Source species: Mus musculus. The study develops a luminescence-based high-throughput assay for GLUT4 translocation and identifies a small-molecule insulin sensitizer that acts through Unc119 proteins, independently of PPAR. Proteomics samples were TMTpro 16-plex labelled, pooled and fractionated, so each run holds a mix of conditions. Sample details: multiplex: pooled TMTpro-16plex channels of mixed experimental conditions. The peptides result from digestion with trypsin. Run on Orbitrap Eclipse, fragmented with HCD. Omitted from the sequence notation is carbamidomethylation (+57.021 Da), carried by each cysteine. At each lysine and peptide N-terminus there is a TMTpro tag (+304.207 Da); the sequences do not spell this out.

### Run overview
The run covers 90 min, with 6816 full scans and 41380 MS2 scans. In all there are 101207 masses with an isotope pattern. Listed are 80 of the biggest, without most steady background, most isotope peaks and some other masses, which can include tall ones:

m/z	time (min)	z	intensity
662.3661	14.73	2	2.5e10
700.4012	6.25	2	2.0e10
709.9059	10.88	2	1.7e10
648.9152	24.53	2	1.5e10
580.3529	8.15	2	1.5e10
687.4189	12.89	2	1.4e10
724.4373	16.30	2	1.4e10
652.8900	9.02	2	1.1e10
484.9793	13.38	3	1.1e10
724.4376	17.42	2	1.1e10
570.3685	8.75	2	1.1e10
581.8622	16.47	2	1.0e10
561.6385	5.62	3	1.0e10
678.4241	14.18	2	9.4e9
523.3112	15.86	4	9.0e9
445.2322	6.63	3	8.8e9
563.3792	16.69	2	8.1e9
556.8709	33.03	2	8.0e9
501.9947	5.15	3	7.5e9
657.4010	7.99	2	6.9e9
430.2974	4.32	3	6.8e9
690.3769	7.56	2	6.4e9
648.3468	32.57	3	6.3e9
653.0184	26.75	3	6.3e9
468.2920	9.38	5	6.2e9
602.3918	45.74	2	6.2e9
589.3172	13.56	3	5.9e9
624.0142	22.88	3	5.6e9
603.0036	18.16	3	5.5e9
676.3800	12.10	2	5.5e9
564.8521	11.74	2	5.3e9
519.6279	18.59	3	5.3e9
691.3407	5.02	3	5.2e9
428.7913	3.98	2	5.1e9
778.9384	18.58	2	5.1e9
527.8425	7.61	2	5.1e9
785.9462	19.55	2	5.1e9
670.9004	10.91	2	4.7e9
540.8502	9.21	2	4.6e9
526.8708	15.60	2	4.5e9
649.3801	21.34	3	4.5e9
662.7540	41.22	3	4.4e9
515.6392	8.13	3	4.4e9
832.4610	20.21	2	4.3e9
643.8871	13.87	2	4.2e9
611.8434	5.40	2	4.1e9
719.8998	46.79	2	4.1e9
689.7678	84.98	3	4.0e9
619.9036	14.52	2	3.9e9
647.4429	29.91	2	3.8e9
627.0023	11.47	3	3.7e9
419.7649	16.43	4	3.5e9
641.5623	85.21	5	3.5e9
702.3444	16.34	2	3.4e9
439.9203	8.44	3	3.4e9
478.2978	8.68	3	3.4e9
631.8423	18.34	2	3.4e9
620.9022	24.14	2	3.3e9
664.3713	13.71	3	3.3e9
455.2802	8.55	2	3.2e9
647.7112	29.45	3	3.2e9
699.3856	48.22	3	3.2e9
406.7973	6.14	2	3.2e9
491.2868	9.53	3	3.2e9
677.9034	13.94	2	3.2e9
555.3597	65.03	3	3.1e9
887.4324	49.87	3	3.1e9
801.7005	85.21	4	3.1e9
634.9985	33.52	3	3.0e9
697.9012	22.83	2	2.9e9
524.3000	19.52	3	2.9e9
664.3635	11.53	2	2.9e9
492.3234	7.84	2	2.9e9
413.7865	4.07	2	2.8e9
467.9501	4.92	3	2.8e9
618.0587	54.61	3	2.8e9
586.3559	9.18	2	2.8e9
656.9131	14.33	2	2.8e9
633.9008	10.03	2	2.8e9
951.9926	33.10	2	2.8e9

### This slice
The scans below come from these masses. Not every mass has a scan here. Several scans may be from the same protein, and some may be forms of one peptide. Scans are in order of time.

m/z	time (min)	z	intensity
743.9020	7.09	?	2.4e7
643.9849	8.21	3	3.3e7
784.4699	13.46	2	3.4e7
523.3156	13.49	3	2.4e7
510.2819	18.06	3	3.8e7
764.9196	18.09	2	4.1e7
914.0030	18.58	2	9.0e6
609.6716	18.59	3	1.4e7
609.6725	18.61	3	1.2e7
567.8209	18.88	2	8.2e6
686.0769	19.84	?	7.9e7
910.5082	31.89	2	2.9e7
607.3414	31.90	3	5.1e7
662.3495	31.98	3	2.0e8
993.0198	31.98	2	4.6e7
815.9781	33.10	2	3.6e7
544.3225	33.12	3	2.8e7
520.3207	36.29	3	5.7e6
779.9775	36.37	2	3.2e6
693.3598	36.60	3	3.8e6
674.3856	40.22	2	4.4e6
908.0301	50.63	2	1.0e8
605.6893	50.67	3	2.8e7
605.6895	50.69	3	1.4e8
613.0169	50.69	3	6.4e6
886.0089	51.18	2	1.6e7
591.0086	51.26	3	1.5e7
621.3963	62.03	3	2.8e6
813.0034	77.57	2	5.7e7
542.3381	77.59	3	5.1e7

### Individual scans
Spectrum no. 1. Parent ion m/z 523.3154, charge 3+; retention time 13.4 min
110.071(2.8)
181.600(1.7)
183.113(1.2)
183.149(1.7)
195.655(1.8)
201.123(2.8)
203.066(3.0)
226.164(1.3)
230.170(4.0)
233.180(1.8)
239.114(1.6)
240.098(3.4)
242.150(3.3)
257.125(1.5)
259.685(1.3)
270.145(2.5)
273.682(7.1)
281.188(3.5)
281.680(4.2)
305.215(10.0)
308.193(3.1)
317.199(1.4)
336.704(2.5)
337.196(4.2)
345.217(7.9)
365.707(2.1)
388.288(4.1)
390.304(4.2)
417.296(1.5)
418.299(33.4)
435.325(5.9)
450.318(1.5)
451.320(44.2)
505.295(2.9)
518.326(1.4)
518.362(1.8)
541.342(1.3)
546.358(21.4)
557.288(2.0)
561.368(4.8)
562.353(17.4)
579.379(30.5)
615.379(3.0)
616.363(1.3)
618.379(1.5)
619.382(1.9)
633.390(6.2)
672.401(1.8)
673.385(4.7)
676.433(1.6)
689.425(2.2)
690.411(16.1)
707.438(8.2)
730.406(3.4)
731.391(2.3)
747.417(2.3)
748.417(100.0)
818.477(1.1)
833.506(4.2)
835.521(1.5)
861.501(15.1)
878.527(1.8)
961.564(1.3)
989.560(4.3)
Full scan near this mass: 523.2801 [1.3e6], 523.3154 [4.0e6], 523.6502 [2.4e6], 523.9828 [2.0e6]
Explained peaks: y1 +K = 451.32; y1++ = 226.16; y2 +Q = 579.38; y3 +Q = 707.44; b1 +L = 418.30; b2 +Q = 546.36; b3 +S = 633.39; b4 +D = 748.42; b5 +L = 861.50; b6 +Q = 989.56; y2-H2O = 561.37; y2-NH3 = 562.35; y2-NH3++ = 281.68; y3-H2O = 689.43; y3-NH3 = 690.41; b3-H2O = 615.38; b3-NH3 = 616.36; b4-H2O = 730.41; b4-NH3 = 731.39; a1 = 390.30; a2 = 518.36; a5 = 833.51; a6 = 961.56; internal SD = 203.07; internal LQ = 242.15; internal QQ = 257.13; tag ion = 305.22
Putative peptide: LQSDLQQK
Probability: 0.99
Source protein: Ras GTPase-activating-like protein IQGAP1 (Iqgap1, Q9JKF1)

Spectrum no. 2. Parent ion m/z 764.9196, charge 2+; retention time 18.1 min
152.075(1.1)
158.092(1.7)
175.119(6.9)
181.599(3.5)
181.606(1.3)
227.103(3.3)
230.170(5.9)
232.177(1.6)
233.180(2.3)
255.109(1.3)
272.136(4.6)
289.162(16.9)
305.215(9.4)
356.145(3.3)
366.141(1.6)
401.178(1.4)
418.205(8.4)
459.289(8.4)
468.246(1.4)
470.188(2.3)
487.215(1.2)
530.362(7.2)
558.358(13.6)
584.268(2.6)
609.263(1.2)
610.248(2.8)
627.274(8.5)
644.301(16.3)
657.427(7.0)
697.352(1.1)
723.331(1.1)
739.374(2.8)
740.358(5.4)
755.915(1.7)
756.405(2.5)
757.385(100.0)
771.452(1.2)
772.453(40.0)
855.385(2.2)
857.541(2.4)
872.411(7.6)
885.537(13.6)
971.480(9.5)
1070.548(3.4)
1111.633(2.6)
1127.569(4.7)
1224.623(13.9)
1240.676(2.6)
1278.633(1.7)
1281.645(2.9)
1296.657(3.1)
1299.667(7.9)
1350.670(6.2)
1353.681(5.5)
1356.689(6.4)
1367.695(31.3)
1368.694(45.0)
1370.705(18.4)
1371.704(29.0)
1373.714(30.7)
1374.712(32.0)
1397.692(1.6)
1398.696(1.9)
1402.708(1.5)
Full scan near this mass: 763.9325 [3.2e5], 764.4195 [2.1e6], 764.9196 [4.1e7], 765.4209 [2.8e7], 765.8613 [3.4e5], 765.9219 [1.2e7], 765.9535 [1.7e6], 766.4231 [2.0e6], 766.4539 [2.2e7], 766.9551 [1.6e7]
Explained peaks: y1 +R = 175.12; y2 +N = 289.16; y3 +E = 418.21; y5 +PE = 644.30; y6 +L = 757.39; y7 +D = 872.41; y8 +V = 971.48; y9 +V = 1070.55; y10 +G = 1127.57; b2 +PG = 459.29; b3 +V = 558.36; b4 +V = 657.43; b5 +D = 772.45; b6 +L = 885.54; b8 +PE = 1111.63; b9 +E = 1240.68; y1-NH3 = 158.09; y2-NH3 = 272.14; y3-NH3 = 401.18; y5-NH3 = 627.27; y6-H2O = 739.37; y6-NH3 = 740.36; y7-NH3 = 855.39; a3 = 530.36; a6 = 857.54; precursor-H2O++ = 755.92; precursor-NH3++ = 756.41; internal PE = 227.10; internal PEE = 356.15; internal PEEN = 470.19; tag ion = 305.22
Putative peptide: PGVVDLPEENR
Probability: 0.99
Source protein: Double-strand-break repair protein rad21 homolog (Rad21, Q61550)

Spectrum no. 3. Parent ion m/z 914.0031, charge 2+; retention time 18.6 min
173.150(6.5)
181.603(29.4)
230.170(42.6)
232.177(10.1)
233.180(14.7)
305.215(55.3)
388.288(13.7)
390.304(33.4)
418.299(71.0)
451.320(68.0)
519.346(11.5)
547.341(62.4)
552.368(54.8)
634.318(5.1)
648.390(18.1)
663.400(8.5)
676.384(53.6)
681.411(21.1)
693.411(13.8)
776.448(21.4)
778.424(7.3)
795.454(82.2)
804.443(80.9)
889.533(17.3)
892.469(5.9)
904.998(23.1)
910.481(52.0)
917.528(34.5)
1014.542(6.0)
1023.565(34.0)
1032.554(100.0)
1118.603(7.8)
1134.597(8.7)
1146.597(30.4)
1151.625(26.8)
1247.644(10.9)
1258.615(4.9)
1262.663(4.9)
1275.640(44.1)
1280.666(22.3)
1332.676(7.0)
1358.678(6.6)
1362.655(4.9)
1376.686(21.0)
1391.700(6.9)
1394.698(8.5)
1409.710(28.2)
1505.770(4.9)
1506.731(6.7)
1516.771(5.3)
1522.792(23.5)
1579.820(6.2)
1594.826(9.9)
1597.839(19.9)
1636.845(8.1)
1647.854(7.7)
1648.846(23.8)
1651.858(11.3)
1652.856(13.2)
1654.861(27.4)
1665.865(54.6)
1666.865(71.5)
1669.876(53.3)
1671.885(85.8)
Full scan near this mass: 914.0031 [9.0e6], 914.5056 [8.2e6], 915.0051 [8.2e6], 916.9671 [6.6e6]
Explained peaks: y1 +K = 451.32; y2 +T = 552.37; y3 +E = 681.41; y4 +N = 795.45; y5 +D = 910.48; y6 +L = 1023.57; y7 +Q = 1151.63; y8 +E = 1280.67; y9 +E = 1409.71; b1 +L = 418.30; b2 +E = 547.34; b3 +E = 676.38; b4 +Q = 804.44; b5 +L = 917.53; b6 +D = 1032.55; b7 +N = 1146.60; b8 +E = 1275.64; b9 +T = 1376.69; y3-H2O = 663.40; y4-NH3 = 778.42; y5-H2O = 892.47; y7-NH3 = 1134.60; y8-H2O = 1262.66; y9-H2O = 1391.70; b6-H2O = 1014.54; b8-NH3 = 1258.62; b9-H2O = 1358.68; a1 = 390.30; a2 = 519.35; a3 = 648.39; a4 = 776.45; a5 = 889.53; a7 = 1118.60; a8 = 1247.64; precursor-H2O++ = 905.00; tag ion = 305.22
Putative peptide: LEEQLDNETK
Probability: 0.99
Source protein: Myosin-9 (Myh9, Q8VDD5)

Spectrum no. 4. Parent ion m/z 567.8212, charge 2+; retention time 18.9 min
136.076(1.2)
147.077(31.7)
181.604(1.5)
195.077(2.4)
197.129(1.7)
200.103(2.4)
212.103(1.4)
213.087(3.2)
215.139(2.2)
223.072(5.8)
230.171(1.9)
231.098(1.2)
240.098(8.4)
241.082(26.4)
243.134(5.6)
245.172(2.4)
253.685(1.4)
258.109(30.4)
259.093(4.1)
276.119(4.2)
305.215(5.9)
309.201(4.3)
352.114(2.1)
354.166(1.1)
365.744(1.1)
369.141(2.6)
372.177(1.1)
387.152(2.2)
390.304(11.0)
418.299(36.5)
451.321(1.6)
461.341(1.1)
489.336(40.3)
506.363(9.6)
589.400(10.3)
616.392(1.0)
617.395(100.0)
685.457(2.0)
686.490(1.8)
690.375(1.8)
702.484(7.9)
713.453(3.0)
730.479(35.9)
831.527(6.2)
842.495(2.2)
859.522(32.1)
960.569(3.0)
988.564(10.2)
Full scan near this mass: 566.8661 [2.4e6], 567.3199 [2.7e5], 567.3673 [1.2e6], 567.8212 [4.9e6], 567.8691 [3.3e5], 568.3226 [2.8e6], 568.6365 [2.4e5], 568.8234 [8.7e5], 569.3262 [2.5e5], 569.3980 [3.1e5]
Explained peaks: y1 +Q = 147.08; y2 +E = 276.12; b1 +I = 418.30; b2 +A = 489.34; b3 +Q = 617.40; b4 +L = 730.48; b5 +E = 859.52; b6 +E = 988.56; y2-H2O = 258.11; y2-NH3 = 259.09; y3-H2O = 387.15; b4-NH3 = 713.45; b5-NH3 = 842.50; a1 = 390.30; a2 = 461.34; a3 = 589.40; a4 = 702.48; a5 = 831.53; a6 = 960.57; internal AQ = 200.10; internal LE-CO = 215.14; internal LE = 243.13; internal LEE-H2O = 354.17; internal LEE = 372.18; tag ion = 305.22
Putative peptide: IAQLEEQ
Probability: 0.99
Source protein: Myosin-9 (Myh9, Q8VDD5) (or a close relative)

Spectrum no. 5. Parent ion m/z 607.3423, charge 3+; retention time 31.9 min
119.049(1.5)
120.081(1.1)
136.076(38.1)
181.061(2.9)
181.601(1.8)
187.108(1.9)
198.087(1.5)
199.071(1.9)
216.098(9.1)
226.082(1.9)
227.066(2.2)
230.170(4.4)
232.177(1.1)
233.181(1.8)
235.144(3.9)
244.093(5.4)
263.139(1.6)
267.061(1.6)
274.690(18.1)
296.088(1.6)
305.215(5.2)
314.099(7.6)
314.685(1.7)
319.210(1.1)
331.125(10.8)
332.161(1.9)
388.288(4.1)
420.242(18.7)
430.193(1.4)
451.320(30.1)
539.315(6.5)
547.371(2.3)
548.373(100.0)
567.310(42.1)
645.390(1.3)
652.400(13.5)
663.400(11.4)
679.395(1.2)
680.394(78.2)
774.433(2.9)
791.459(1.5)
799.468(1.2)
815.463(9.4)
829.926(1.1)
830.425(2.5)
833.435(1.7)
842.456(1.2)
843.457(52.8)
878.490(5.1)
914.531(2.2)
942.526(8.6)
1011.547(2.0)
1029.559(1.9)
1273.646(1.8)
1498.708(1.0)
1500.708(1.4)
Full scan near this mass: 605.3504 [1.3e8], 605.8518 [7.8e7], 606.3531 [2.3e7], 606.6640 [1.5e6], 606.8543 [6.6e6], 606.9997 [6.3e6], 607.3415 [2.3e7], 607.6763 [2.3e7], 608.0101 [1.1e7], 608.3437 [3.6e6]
Explained peaks: y1 +K = 451.32; y2 +P = 548.37; y2++ = 274.69; y3 +D = 663.40; y4 +Q = 791.46; y5 +S = 878.49; b1 +D = 420.24; b2 +F = 567.31; b3 +I = 680.39; b4 +Y = 843.46; b5 +V = 942.53; b6 +S = 1029.56; y3-H2O = 645.39; y4-NH3 = 774.43; b6-H2O = 1011.55; a2 = 539.32; a3 = 652.40; a4 = 815.46; a5 = 914.53; internal VS = 187.11; internal SQ-H2O = 198.09; internal SQ = 216.10; internal YV-CO = 235.14; internal QD = 244.09; internal YV = 263.14; internal SQD = 331.13; internal VSQD = 430.19; immonium F = 120.08; immonium Y = 136.08; tag ion = 305.22
Putative peptide: DFIYVSQDPK
Probability: 0.99
Source protein: Trifunctional enzyme subunit beta, mitochondrial (Hadhb, Q99JY0)

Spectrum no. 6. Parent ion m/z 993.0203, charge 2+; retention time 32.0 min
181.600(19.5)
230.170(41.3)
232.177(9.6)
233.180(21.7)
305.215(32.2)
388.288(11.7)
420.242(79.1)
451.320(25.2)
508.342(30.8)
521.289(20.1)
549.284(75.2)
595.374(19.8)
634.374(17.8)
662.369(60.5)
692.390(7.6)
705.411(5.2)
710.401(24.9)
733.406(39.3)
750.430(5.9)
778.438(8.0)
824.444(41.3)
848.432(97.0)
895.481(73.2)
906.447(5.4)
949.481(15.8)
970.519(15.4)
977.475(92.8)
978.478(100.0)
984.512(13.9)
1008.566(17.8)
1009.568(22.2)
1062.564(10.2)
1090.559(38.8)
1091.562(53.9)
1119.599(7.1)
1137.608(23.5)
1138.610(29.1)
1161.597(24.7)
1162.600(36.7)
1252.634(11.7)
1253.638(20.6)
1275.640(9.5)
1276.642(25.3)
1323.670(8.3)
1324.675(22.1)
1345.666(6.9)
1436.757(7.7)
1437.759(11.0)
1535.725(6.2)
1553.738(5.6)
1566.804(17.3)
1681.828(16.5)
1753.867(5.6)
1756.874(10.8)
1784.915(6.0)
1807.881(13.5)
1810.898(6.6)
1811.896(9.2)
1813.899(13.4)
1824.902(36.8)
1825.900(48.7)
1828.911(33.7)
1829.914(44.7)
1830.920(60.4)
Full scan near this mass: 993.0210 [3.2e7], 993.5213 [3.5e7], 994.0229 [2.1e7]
Explained peaks: y1 +K = 451.32; y2 +G = 508.34; y3 +S = 595.37; y4 +S[Formyl] = 710.40; y5 +N = 824.44; y6 +A = 895.48; y7 +I = 1008.57; y8 +E = 1137.61; y9 +D = 1252.63; y10 +A = 1323.67; y11 +L = 1436.76; b1 +D = 420.24; b2 +E = 549.28; b3 +L = 662.37; b4 +A = 733.41; b5 +D = 848.43; b6 +E = 977.48; b7 +I = 1090.56; b8 +A = 1161.60; b9 +N = 1275.64; y4-H2O = 692.39; y8-H2O = 1119.60; a2 = 521.29; a3 = 634.37; a4 = 705.41; a6 = 949.48; a7 = 1062.56; precursor-NH3++ = 984.51; tag ion = 305.22; b6 isotope = 978.48; y7 isotope = 1009.57; y8 isotope = 1138.61; y11 isotope = 1437.76
Putative peptide: DELADEIANS[Formyl]SGK
Probability: 0.90
Source protein: Myosin-9 (Myh9, Q8VDD5)

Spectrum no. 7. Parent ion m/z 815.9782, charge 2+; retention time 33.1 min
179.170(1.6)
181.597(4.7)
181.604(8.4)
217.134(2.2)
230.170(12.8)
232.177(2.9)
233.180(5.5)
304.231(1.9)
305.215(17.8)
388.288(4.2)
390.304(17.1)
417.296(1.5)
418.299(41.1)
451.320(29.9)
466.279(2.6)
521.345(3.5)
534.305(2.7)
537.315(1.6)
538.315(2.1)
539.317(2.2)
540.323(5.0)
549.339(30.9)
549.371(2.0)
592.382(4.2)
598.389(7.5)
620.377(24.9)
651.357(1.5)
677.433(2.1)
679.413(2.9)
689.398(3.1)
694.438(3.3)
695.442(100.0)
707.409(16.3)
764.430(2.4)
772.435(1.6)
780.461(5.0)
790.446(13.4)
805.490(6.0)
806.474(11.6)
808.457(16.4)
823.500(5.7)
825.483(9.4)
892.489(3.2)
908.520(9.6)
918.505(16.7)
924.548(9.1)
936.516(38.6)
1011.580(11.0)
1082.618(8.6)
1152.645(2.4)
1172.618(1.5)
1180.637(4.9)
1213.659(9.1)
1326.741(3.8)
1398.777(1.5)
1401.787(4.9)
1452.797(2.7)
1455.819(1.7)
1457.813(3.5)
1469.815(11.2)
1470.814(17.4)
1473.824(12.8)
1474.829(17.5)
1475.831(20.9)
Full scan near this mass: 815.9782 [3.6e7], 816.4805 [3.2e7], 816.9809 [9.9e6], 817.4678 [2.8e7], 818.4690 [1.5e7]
Explained peaks: y1 +K = 451.32; y2 +F = 598.39; y3 +P = 695.44; y4 +Q = 823.50; y5 +T = 924.55; y6 +S = 1011.58; y7 +A = 1082.62; y8 +M = 1213.66; b1 +L = 418.30; b2 +M = 549.34; b3 +A = 620.38; b4 +S = 707.41; b5 +T = 808.46; b6 +Q = 936.52; b8 +PF = 1180.64; y3-H2O = 677.43; y4-H2O = 805.49; y4-NH3 = 806.47; b4-H2O = 689.40; b5-H2O = 790.45; b6-H2O = 918.51; a1 = 390.30; a2 = 521.35; a3 = 592.38; a4 = 679.41; a5 = 780.46; a6 = 908.52; a8 = 1152.65; tag ion = 305.22
Putative peptide: LMASTQPFK
Probability: 0.99
Source protein: Poly(A)-specific ribonuclease PARN (Parn, Q8VDG3)

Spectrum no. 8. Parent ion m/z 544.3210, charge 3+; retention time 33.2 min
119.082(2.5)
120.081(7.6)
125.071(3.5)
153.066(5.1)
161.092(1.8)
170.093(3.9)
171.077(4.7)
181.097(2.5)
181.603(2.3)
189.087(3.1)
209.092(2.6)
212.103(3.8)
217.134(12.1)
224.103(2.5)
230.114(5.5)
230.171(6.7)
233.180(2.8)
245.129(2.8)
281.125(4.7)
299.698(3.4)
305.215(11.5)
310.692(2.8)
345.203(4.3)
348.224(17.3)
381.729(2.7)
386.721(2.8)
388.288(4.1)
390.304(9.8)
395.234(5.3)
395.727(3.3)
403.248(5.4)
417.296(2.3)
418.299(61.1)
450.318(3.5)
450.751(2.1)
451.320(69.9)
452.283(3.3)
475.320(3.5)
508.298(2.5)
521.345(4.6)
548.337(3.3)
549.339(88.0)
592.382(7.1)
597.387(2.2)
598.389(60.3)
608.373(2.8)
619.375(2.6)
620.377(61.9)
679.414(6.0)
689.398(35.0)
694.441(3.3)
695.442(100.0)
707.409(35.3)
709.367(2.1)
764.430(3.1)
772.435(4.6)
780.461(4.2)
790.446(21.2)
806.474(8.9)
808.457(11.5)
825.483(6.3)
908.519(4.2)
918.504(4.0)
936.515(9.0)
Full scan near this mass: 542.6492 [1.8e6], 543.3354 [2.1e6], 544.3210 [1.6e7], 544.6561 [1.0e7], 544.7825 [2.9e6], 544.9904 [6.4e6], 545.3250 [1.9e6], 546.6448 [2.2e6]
The same neutral mass as scan 7, at another charge and at about the same time. Recurring here: that scan's b2, b3, b4, b5, b6, y1, y2 and y3.
Explained peaks: y1 +K = 451.32; y2 +F = 598.39; y2++ = 299.70; y3 +P = 695.44; y3++ = 348.22; b1 +L = 418.30; b2 +M = 549.34; b3 +A = 620.38; b4 +S = 707.41; b5 +T = 808.46; b6 +Q = 936.52; y4-NH3 = 806.47; b4-H2O = 689.40; b5-H2O = 790.45; b6-H2O = 918.50; a1 = 390.30; a2 = 521.35; a3 = 592.38; a4 = 679.41; a5 = 780.46; a6 = 908.52; internal ST-CO = 161.09; internal ST-H2O = 171.08; internal ST = 189.09; internal TQ-H2O = 212.10; internal PF-CO = 217.13; internal TQ = 230.11; internal PF = 245.13; immonium F = 120.08; tag ion = 305.22
Putative peptide: LMASTQPFK
Probability: 0.99
Source protein: Poly(A)-specific ribonuclease PARN (Parn, Q8VDG3)

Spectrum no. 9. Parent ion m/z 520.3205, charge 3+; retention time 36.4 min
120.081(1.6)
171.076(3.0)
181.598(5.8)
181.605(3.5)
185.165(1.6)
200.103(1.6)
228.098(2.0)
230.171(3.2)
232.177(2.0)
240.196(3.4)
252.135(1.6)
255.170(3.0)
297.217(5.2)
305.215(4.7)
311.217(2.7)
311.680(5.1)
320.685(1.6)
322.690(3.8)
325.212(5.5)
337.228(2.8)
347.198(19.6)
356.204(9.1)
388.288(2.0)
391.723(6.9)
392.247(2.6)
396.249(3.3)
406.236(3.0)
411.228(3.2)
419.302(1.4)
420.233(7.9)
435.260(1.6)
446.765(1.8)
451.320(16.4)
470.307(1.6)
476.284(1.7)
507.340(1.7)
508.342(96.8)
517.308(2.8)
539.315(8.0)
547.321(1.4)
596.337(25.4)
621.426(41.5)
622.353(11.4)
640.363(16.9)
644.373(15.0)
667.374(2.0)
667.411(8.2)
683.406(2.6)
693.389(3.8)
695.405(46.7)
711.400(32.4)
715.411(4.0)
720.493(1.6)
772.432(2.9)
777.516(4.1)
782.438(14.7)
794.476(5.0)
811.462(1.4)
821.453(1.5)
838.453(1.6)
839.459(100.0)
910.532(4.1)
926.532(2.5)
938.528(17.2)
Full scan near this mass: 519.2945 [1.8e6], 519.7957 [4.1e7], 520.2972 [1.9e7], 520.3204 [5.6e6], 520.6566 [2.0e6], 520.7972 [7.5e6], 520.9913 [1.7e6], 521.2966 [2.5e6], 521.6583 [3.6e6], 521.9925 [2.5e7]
Explained peaks: y1 +K = 451.32; y2 +G = 508.34; y3 +L = 621.43; y3++ = 311.22; y4 +V = 720.49; y5 +G = 777.52; b1 +S = 392.25; b2 +F = 539.32; b3 +T = 640.36; b4 +A = 711.40; b5 +A = 782.44; b6 +G = 839.46; b7 +V = 938.53; b3-H2O = 622.35; b4-H2O = 693.39; b6-H2O = 821.45; a4 = 683.41; a6 = 811.46; a7 = 910.53; internal AAG = 200.10; immonium F = 120.08; tag ion = 305.22
Putative peptide: SFTAAGVLGK
Probability: 0.99
Source protein: Poly(A)-specific ribonuclease PARN (Parn, Q8VDG3)

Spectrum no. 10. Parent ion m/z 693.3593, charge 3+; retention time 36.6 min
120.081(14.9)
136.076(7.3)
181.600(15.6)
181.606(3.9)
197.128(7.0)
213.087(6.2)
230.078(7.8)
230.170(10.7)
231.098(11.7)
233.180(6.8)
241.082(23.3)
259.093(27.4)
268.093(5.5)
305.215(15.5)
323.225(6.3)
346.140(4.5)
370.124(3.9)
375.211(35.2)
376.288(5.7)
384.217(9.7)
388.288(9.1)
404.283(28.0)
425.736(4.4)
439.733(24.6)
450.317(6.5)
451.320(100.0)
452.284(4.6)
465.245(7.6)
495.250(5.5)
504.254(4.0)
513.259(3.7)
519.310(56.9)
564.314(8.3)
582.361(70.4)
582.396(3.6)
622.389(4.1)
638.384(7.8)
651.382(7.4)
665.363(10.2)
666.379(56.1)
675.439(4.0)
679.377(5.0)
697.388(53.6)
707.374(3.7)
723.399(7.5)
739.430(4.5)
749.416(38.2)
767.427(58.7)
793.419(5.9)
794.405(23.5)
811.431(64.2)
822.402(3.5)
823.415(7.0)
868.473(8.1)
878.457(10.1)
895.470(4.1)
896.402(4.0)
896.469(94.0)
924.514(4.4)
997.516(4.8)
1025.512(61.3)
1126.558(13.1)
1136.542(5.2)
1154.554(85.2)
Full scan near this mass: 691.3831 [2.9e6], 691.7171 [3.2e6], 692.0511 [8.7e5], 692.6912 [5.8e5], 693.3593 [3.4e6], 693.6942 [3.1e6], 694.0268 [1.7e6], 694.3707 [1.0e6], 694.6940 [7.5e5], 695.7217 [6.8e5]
Explained peaks: y1 +K = 451.32; y2 +M = 582.36; y3 +N[Deamidated] = 697.39; y4 +N = 811.43; y5 +I = 924.51; b1 +V = 404.28; b2 +D = 519.31; b3 +F = 666.38; b4 +T = 767.43; b5 +E = 896.47; b6 +E = 1025.51; b7 +E = 1154.55; y3-H2O = 679.38; y4-H2O = 793.42; y4-NH3 = 794.41; b4-H2O = 749.42; b5-H2O = 878.46; b7-H2O = 1136.54; a1 = 376.29; a3 = 638.38; a4 = 739.43; a5 = 868.47; a6 = 997.52; a7 = 1126.56; internal TE-H2O = 213.09; internal NN[Deamidated] = 230.08; internal TE = 231.10; internal EE-H2O = 241.08; internal EE = 259.09; immonium F = 120.08; tag ion = 305.22
Putative peptide: VDFTEEEINN[Deamidated]MK
Probability: 0.98
Source protein: Ras GTPase-activating-like protein IQGAP1 (Iqgap1, Q9JKF1)

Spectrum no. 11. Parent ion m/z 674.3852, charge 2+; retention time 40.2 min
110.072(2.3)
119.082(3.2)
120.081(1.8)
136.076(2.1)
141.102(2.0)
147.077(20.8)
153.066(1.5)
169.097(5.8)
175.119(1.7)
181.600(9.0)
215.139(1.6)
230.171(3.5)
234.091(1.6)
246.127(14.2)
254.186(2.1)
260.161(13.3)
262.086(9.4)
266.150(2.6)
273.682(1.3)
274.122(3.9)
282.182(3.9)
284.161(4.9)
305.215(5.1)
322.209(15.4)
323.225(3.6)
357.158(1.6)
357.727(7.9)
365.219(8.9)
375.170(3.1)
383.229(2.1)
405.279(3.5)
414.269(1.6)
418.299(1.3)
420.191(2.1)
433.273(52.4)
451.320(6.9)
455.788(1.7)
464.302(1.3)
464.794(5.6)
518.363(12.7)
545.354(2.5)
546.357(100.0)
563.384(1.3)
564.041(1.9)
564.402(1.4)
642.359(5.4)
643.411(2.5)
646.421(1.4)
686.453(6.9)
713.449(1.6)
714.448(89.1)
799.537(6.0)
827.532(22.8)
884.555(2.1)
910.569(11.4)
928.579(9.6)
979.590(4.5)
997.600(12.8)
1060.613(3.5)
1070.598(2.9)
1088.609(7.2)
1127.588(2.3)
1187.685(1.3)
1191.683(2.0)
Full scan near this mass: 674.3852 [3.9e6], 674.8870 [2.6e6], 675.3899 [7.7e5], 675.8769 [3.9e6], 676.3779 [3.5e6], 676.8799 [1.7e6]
Explained peaks: y1 +Q = 147.08; y2 +I = 260.16; y3 +C = 420.19; b1 +Q = 433.27; b2 +I = 546.36; b3 +P = 643.41; b4 +A = 714.45; b5 +I = 827.53; b6 +T = 928.58; b7 +C = 1088.61; b6-H2O = 910.57; b7-H2O = 1070.60; a1 = 405.28; a2 = 518.36; a4 = 686.45; a5 = 799.54; a7 = 1060.61; internal PA-CO = 141.10; internal PA = 169.10; internal IT = 215.14; internal TC-CO = 234.09; internal CI-CO = 246.13; internal TC = 262.09; internal CI = 274.12; internal IPA = 282.18; internal ITC-H2O = 357.16; internal ITC = 375.17; internal PAIT = 383.23; tag ion = 305.22
Putative peptide: QIPAITCIQ
Probability: 0.99
Source protein: Ras GTPase-activating-like protein IQGAP1 (Iqgap1, Q9JKF1)

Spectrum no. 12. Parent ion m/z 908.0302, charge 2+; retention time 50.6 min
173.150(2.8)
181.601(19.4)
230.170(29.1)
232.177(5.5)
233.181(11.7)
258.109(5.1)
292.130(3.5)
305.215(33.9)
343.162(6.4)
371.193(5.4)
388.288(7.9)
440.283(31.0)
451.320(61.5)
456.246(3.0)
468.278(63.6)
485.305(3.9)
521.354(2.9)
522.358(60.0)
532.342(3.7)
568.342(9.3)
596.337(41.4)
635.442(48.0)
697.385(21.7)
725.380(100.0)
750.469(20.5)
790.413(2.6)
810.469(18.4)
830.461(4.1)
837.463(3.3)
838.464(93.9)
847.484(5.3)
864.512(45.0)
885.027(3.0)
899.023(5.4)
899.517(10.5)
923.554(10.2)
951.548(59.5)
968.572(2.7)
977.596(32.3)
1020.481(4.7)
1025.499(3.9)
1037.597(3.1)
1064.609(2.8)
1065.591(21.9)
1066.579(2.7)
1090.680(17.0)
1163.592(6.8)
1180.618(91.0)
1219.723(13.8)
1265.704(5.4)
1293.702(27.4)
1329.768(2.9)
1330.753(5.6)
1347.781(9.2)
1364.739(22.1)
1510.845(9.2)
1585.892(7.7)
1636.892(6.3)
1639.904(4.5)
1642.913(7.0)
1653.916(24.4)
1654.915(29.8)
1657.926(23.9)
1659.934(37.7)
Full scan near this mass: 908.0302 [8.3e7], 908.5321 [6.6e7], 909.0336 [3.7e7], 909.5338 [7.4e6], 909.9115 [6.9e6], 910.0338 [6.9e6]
Explained peaks: y1 +K = 451.32; y2 +A = 522.36; y3 +I = 635.44; y4 +D = 750.47; y5 +N = 864.51; y6 +I = 977.60; y7 +L = 1090.68; y8 +E = 1219.72; y9 +Q = 1347.78; b1 +Y = 468.28; b2 +Q = 596.34; b3 +E = 725.38; b4 +L = 838.46; b5 +I = 951.55; b6 +N = 1065.59; b7 +D = 1180.62; b8 +I = 1293.70; b9 +A = 1364.74; y5-NH3 = 847.48; y9-H2O = 1329.77; y9-NH3 = 1330.75; b7-NH3 = 1163.59; a1 = 440.28; a2 = 568.34; a3 = 697.39; a4 = 810.47; a5 = 923.55; a6 = 1037.60; a8 = 1265.70; precursor-H2O++ = 899.02; precursor-NH3++ = 899.52; internal QE = 258.11; internal IND = 343.16; internal QEL = 371.19; internal LIND = 456.25; tag ion = 305.22
Putative peptide: YQELINDIAK
Probability: 0.99
Source protein: Ras GTPase-activating-like protein IQGAP1 (Iqgap1, Q9JKF1)

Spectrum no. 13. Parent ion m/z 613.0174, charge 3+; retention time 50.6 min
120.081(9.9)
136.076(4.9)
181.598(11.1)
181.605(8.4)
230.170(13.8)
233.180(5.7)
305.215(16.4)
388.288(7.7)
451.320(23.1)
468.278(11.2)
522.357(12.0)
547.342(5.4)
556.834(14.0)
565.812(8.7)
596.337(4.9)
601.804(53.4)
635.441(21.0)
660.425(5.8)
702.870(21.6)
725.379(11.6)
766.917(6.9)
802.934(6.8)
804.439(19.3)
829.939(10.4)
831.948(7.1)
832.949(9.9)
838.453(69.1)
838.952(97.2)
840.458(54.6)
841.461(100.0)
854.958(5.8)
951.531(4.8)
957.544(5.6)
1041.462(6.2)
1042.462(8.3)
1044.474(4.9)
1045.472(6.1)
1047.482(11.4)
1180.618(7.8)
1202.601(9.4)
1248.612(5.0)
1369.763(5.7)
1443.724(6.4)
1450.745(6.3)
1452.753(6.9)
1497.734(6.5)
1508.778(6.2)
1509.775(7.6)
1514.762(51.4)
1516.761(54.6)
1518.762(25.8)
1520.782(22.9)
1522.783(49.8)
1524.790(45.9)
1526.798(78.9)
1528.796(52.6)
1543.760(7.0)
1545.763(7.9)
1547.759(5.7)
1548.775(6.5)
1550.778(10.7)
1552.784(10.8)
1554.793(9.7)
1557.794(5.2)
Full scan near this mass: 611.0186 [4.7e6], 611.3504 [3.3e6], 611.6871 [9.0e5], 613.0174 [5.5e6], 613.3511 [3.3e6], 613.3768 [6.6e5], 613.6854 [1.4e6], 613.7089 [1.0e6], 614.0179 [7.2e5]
Against scan 12, the neutral mass is about 21.98 Da heavier. Shared peaks include scan 12's b1, b2, b3, y1, y2 and y3. Moved by the same mass: scan 12's b7 to 1202.60, y9 to 1369.76.
Explained peaks: y1 +K = 451.32; y2 +A = 522.36; y3 +I = 635.44; y7++ = 556.83; y9 +QE = 1369.76; b1 +Y = 468.28; b2 +Q = 596.34; b3 +E = 725.38; b7 = 1202.60; immonium Y = 136.08; tag ion = 305.22
Putative peptide: YQELINDIAK plus a sodium ion in place of a proton (+21.982 Da), site not determined
Probability: 0.75
Source protein: Ras GTPase-activating-like protein IQGAP1 (Iqgap1, Q9JKF1), if the peptide is right

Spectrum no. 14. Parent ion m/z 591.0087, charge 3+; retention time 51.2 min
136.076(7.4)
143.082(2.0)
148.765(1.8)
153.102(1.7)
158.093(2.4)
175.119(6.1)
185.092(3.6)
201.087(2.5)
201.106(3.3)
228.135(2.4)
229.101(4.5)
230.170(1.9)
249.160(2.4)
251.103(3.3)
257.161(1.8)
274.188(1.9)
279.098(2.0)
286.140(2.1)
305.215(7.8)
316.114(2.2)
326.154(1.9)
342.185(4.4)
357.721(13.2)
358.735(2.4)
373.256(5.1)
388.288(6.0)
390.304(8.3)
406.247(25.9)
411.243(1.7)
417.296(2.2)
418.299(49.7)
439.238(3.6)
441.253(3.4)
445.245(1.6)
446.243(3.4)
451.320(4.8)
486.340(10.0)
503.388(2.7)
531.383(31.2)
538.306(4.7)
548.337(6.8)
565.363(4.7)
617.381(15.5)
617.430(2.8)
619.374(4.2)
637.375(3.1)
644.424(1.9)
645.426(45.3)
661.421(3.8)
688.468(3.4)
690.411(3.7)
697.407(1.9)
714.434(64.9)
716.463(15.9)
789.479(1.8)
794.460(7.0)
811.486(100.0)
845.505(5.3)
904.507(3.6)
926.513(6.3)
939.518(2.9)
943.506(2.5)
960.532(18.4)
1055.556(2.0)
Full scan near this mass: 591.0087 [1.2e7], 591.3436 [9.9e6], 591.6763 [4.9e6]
Explained peaks: y1 +R = 175.12; y2 +V = 274.19; y3 +V = 373.26; y4 +I = 486.34; y5 +M = 617.38; y6 +P = 714.43; y6++ = 357.72; y7 +P = 811.49; y7++ = 406.25; y8 +D = 926.51; y9 +E = 1055.56; b1 +L = 418.30; b2 +I = 531.38; b3 +N = 645.43; b4 +A = 716.46; b5 +E = 845.51; b6 +D = 960.53; y1-NH3 = 158.09; y2-NH3 = 257.16; y6-NH3 = 697.41; y7-NH3 = 794.46; b6-NH3 = 943.51; a1 = 390.30; a2 = 503.39; a3 = 617.43; a4 = 688.47; internal AE = 201.09; internal PM-CO = 201.11; internal IN = 228.14; internal PM = 229.10; internal AED = 316.11; internal PPM = 326.15; internal PMI = 342.19; internal PPMI = 439.24; internal PMIV = 441.25; internal PPMIV = 538.31; internal PPMIVV = 637.38; tag ion = 305.22
Putative peptide: LINAEDPPMIVVR
Probability: 0.99
Source protein: Ras GTPase-activating-like protein IQGAP1 (Iqgap1, Q9JKF1)

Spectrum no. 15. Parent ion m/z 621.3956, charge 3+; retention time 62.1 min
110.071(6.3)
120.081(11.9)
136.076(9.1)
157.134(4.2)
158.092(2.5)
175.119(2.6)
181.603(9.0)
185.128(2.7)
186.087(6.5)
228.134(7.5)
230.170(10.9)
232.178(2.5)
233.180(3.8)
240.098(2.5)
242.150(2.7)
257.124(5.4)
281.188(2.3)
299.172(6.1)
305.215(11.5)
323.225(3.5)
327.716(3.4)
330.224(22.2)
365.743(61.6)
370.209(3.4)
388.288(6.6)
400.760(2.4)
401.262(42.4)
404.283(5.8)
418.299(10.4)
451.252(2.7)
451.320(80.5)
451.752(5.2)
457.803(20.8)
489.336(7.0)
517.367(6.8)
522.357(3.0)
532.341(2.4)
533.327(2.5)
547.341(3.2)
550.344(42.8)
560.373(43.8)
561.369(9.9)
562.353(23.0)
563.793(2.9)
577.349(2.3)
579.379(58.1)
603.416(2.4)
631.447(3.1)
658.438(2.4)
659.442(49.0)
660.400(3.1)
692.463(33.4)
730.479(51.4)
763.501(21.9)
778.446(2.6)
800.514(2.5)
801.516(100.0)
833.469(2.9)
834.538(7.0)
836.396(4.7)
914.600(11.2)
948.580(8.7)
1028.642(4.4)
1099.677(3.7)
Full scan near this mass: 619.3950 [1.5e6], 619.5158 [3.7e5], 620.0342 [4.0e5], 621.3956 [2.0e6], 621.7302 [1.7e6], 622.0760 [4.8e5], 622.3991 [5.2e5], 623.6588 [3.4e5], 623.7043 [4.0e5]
Explained peaks: y1 +K = 451.32; y2 +Q = 579.38; y3 +I = 692.46; y4 +A = 763.50; y5 +A = 834.54; y6 +N = 948.58; b1 +L = 418.30; b2 +A = 489.34; b3 +A = 560.37; b4 +V = 659.44; b5 +A = 730.48; b6 +A = 801.52; b7 +I = 914.60; b8 +N = 1028.64; b9 +A = 1099.68; y2-H2O = 561.37; y2-NH3 = 562.35; a4 = 631.45; internal AI-CO = 157.13; internal NA-CO = 158.09; internal AI = 185.13; internal NA = 186.09; internal IN = 228.13; internal IQ = 242.15; internal NAA = 257.12; internal AIN = 299.17; internal AAIN = 370.21; tag ion = 305.22
Putative peptide: LAAVAAINAAIQK
Probability: 0.99
Source protein: Ras GTPase-activating-like protein IQGAP1 (Iqgap1, Q9JKF1)

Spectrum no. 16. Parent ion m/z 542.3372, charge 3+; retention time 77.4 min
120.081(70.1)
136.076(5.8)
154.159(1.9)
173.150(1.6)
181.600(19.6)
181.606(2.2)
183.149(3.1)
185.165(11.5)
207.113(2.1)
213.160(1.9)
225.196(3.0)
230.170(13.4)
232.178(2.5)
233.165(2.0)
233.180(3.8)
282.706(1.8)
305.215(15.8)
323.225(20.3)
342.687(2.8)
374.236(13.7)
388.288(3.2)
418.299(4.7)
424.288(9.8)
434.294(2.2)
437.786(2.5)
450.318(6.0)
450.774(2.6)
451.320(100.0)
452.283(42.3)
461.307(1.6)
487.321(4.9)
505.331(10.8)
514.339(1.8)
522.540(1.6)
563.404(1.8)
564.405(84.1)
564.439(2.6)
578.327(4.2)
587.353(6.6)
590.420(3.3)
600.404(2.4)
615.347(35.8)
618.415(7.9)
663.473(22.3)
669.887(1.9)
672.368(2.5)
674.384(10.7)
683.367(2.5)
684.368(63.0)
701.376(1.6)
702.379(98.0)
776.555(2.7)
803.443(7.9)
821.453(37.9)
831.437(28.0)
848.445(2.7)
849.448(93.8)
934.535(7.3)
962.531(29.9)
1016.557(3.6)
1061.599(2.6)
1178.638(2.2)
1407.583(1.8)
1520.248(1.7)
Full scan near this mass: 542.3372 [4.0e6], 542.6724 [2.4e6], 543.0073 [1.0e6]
Explained peaks: y1 +K = 451.32; y2 +L = 564.41; y2++ = 282.71; y3 +V = 663.47; y4 +L = 776.56; b1 +F = 452.28; b2 +Y = 615.35; b3 +S = 702.38; b4 +F = 849.45; b5 +L = 962.53; b6 +V = 1061.60; y1-NH3 = 434.29; b3-H2O = 684.37; b4-H2O = 831.44; a1 = 424.29; a3 = 674.38; a4 = 821.45; a5 = 934.54; internal LV-CO = 185.17; internal LV = 213.16; immonium F = 120.08; immonium Y = 136.08; tag ion = 305.22
Putative peptide: FYSFLVLK
Probability: 0.99
Source protein: Double-strand-break repair protein rad21 homolog (Rad21, Q61550)

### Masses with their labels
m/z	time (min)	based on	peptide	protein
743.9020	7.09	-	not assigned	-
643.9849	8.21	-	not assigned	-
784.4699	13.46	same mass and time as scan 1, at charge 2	LQSDLQQK	Iqgap1
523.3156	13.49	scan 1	LQSDLQQK	Iqgap1
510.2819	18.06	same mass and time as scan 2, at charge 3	PGVVDLPEENR	Rad21
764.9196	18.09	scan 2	PGVVDLPEENR	Rad21
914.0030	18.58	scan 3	LEEQLDNETK	Myh9
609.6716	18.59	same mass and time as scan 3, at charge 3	LEEQLDNETK	Myh9
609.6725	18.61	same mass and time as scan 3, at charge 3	LEEQLDNETK	Myh9
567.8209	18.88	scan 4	IAQLEEQ	Myh9 (or a close relative)
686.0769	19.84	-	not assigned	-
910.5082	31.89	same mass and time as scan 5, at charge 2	DFIYVSQDPK	Hadhb
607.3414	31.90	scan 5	DFIYVSQDPK	Hadhb
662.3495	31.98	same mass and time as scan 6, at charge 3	DELADEIANS[Formyl]SGK	Myh9
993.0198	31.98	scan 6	DELADEIANS[Formyl]SGK	Myh9
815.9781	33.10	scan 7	LMASTQPFK	Parn
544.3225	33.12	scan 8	LMASTQPFK	Parn
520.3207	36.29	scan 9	SFTAAGVLGK	Parn
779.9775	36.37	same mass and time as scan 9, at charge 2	SFTAAGVLGK	Parn
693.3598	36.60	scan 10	VDFTEEEINN[Deamidated]MK	Iqgap1
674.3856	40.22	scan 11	QIPAITCIQ	Iqgap1
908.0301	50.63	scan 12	YQELINDIAK	Iqgap1
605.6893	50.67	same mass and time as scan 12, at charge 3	YQELINDIAK	Iqgap1
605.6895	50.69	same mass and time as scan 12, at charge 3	YQELINDIAK	Iqgap1
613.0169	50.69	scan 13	YQELINDIAK with a sodium ion in place of a proton (+21.982 Da) (unlocalised) (uncertain)	Iqgap1, if the peptide is right
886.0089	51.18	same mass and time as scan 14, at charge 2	LINAEDPPMIVVR	Iqgap1
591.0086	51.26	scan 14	LINAEDPPMIVVR	Iqgap1
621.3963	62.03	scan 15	LAAVAAINAAIQK	Iqgap1
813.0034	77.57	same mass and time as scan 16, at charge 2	FYSFLVLK	Rad21
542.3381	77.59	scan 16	FYSFLVLK	Rad21

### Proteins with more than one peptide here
- Scans 1, 10, 11, 12, 14 and 15: 6 peptides of Ras GTPase-activating-like protein IQGAP1 (Iqgap1, Q9JKF1). These scans cover residues 175-186, 350-357, 389-401, 775-783, 858-870 and 1478-1487 of its 1657 residues. Scan 13 may belong here too.
- Scans 2 and 16: 2 peptides of Double-strand-break repair protein rad21 homolog (Rad21, Q61550). These scans cover residues 91-101 and 601-608 of its 635 residues.
- Scans 3, 4 and 6: 3 peptides of Myosin-9 (Myh9, Q8VDD5). These scans cover residues 1704-1716 and 1816-1828 of its 1960 residues. 1 of the peptides could also come from a close relative.
- Scans 7, 8 and 9: 2 peptides of Poly(A)-specific ribonuclease PARN (Parn, Q8VDG3). These scans cover residues 320-328 and 543-552 of its 624 residues.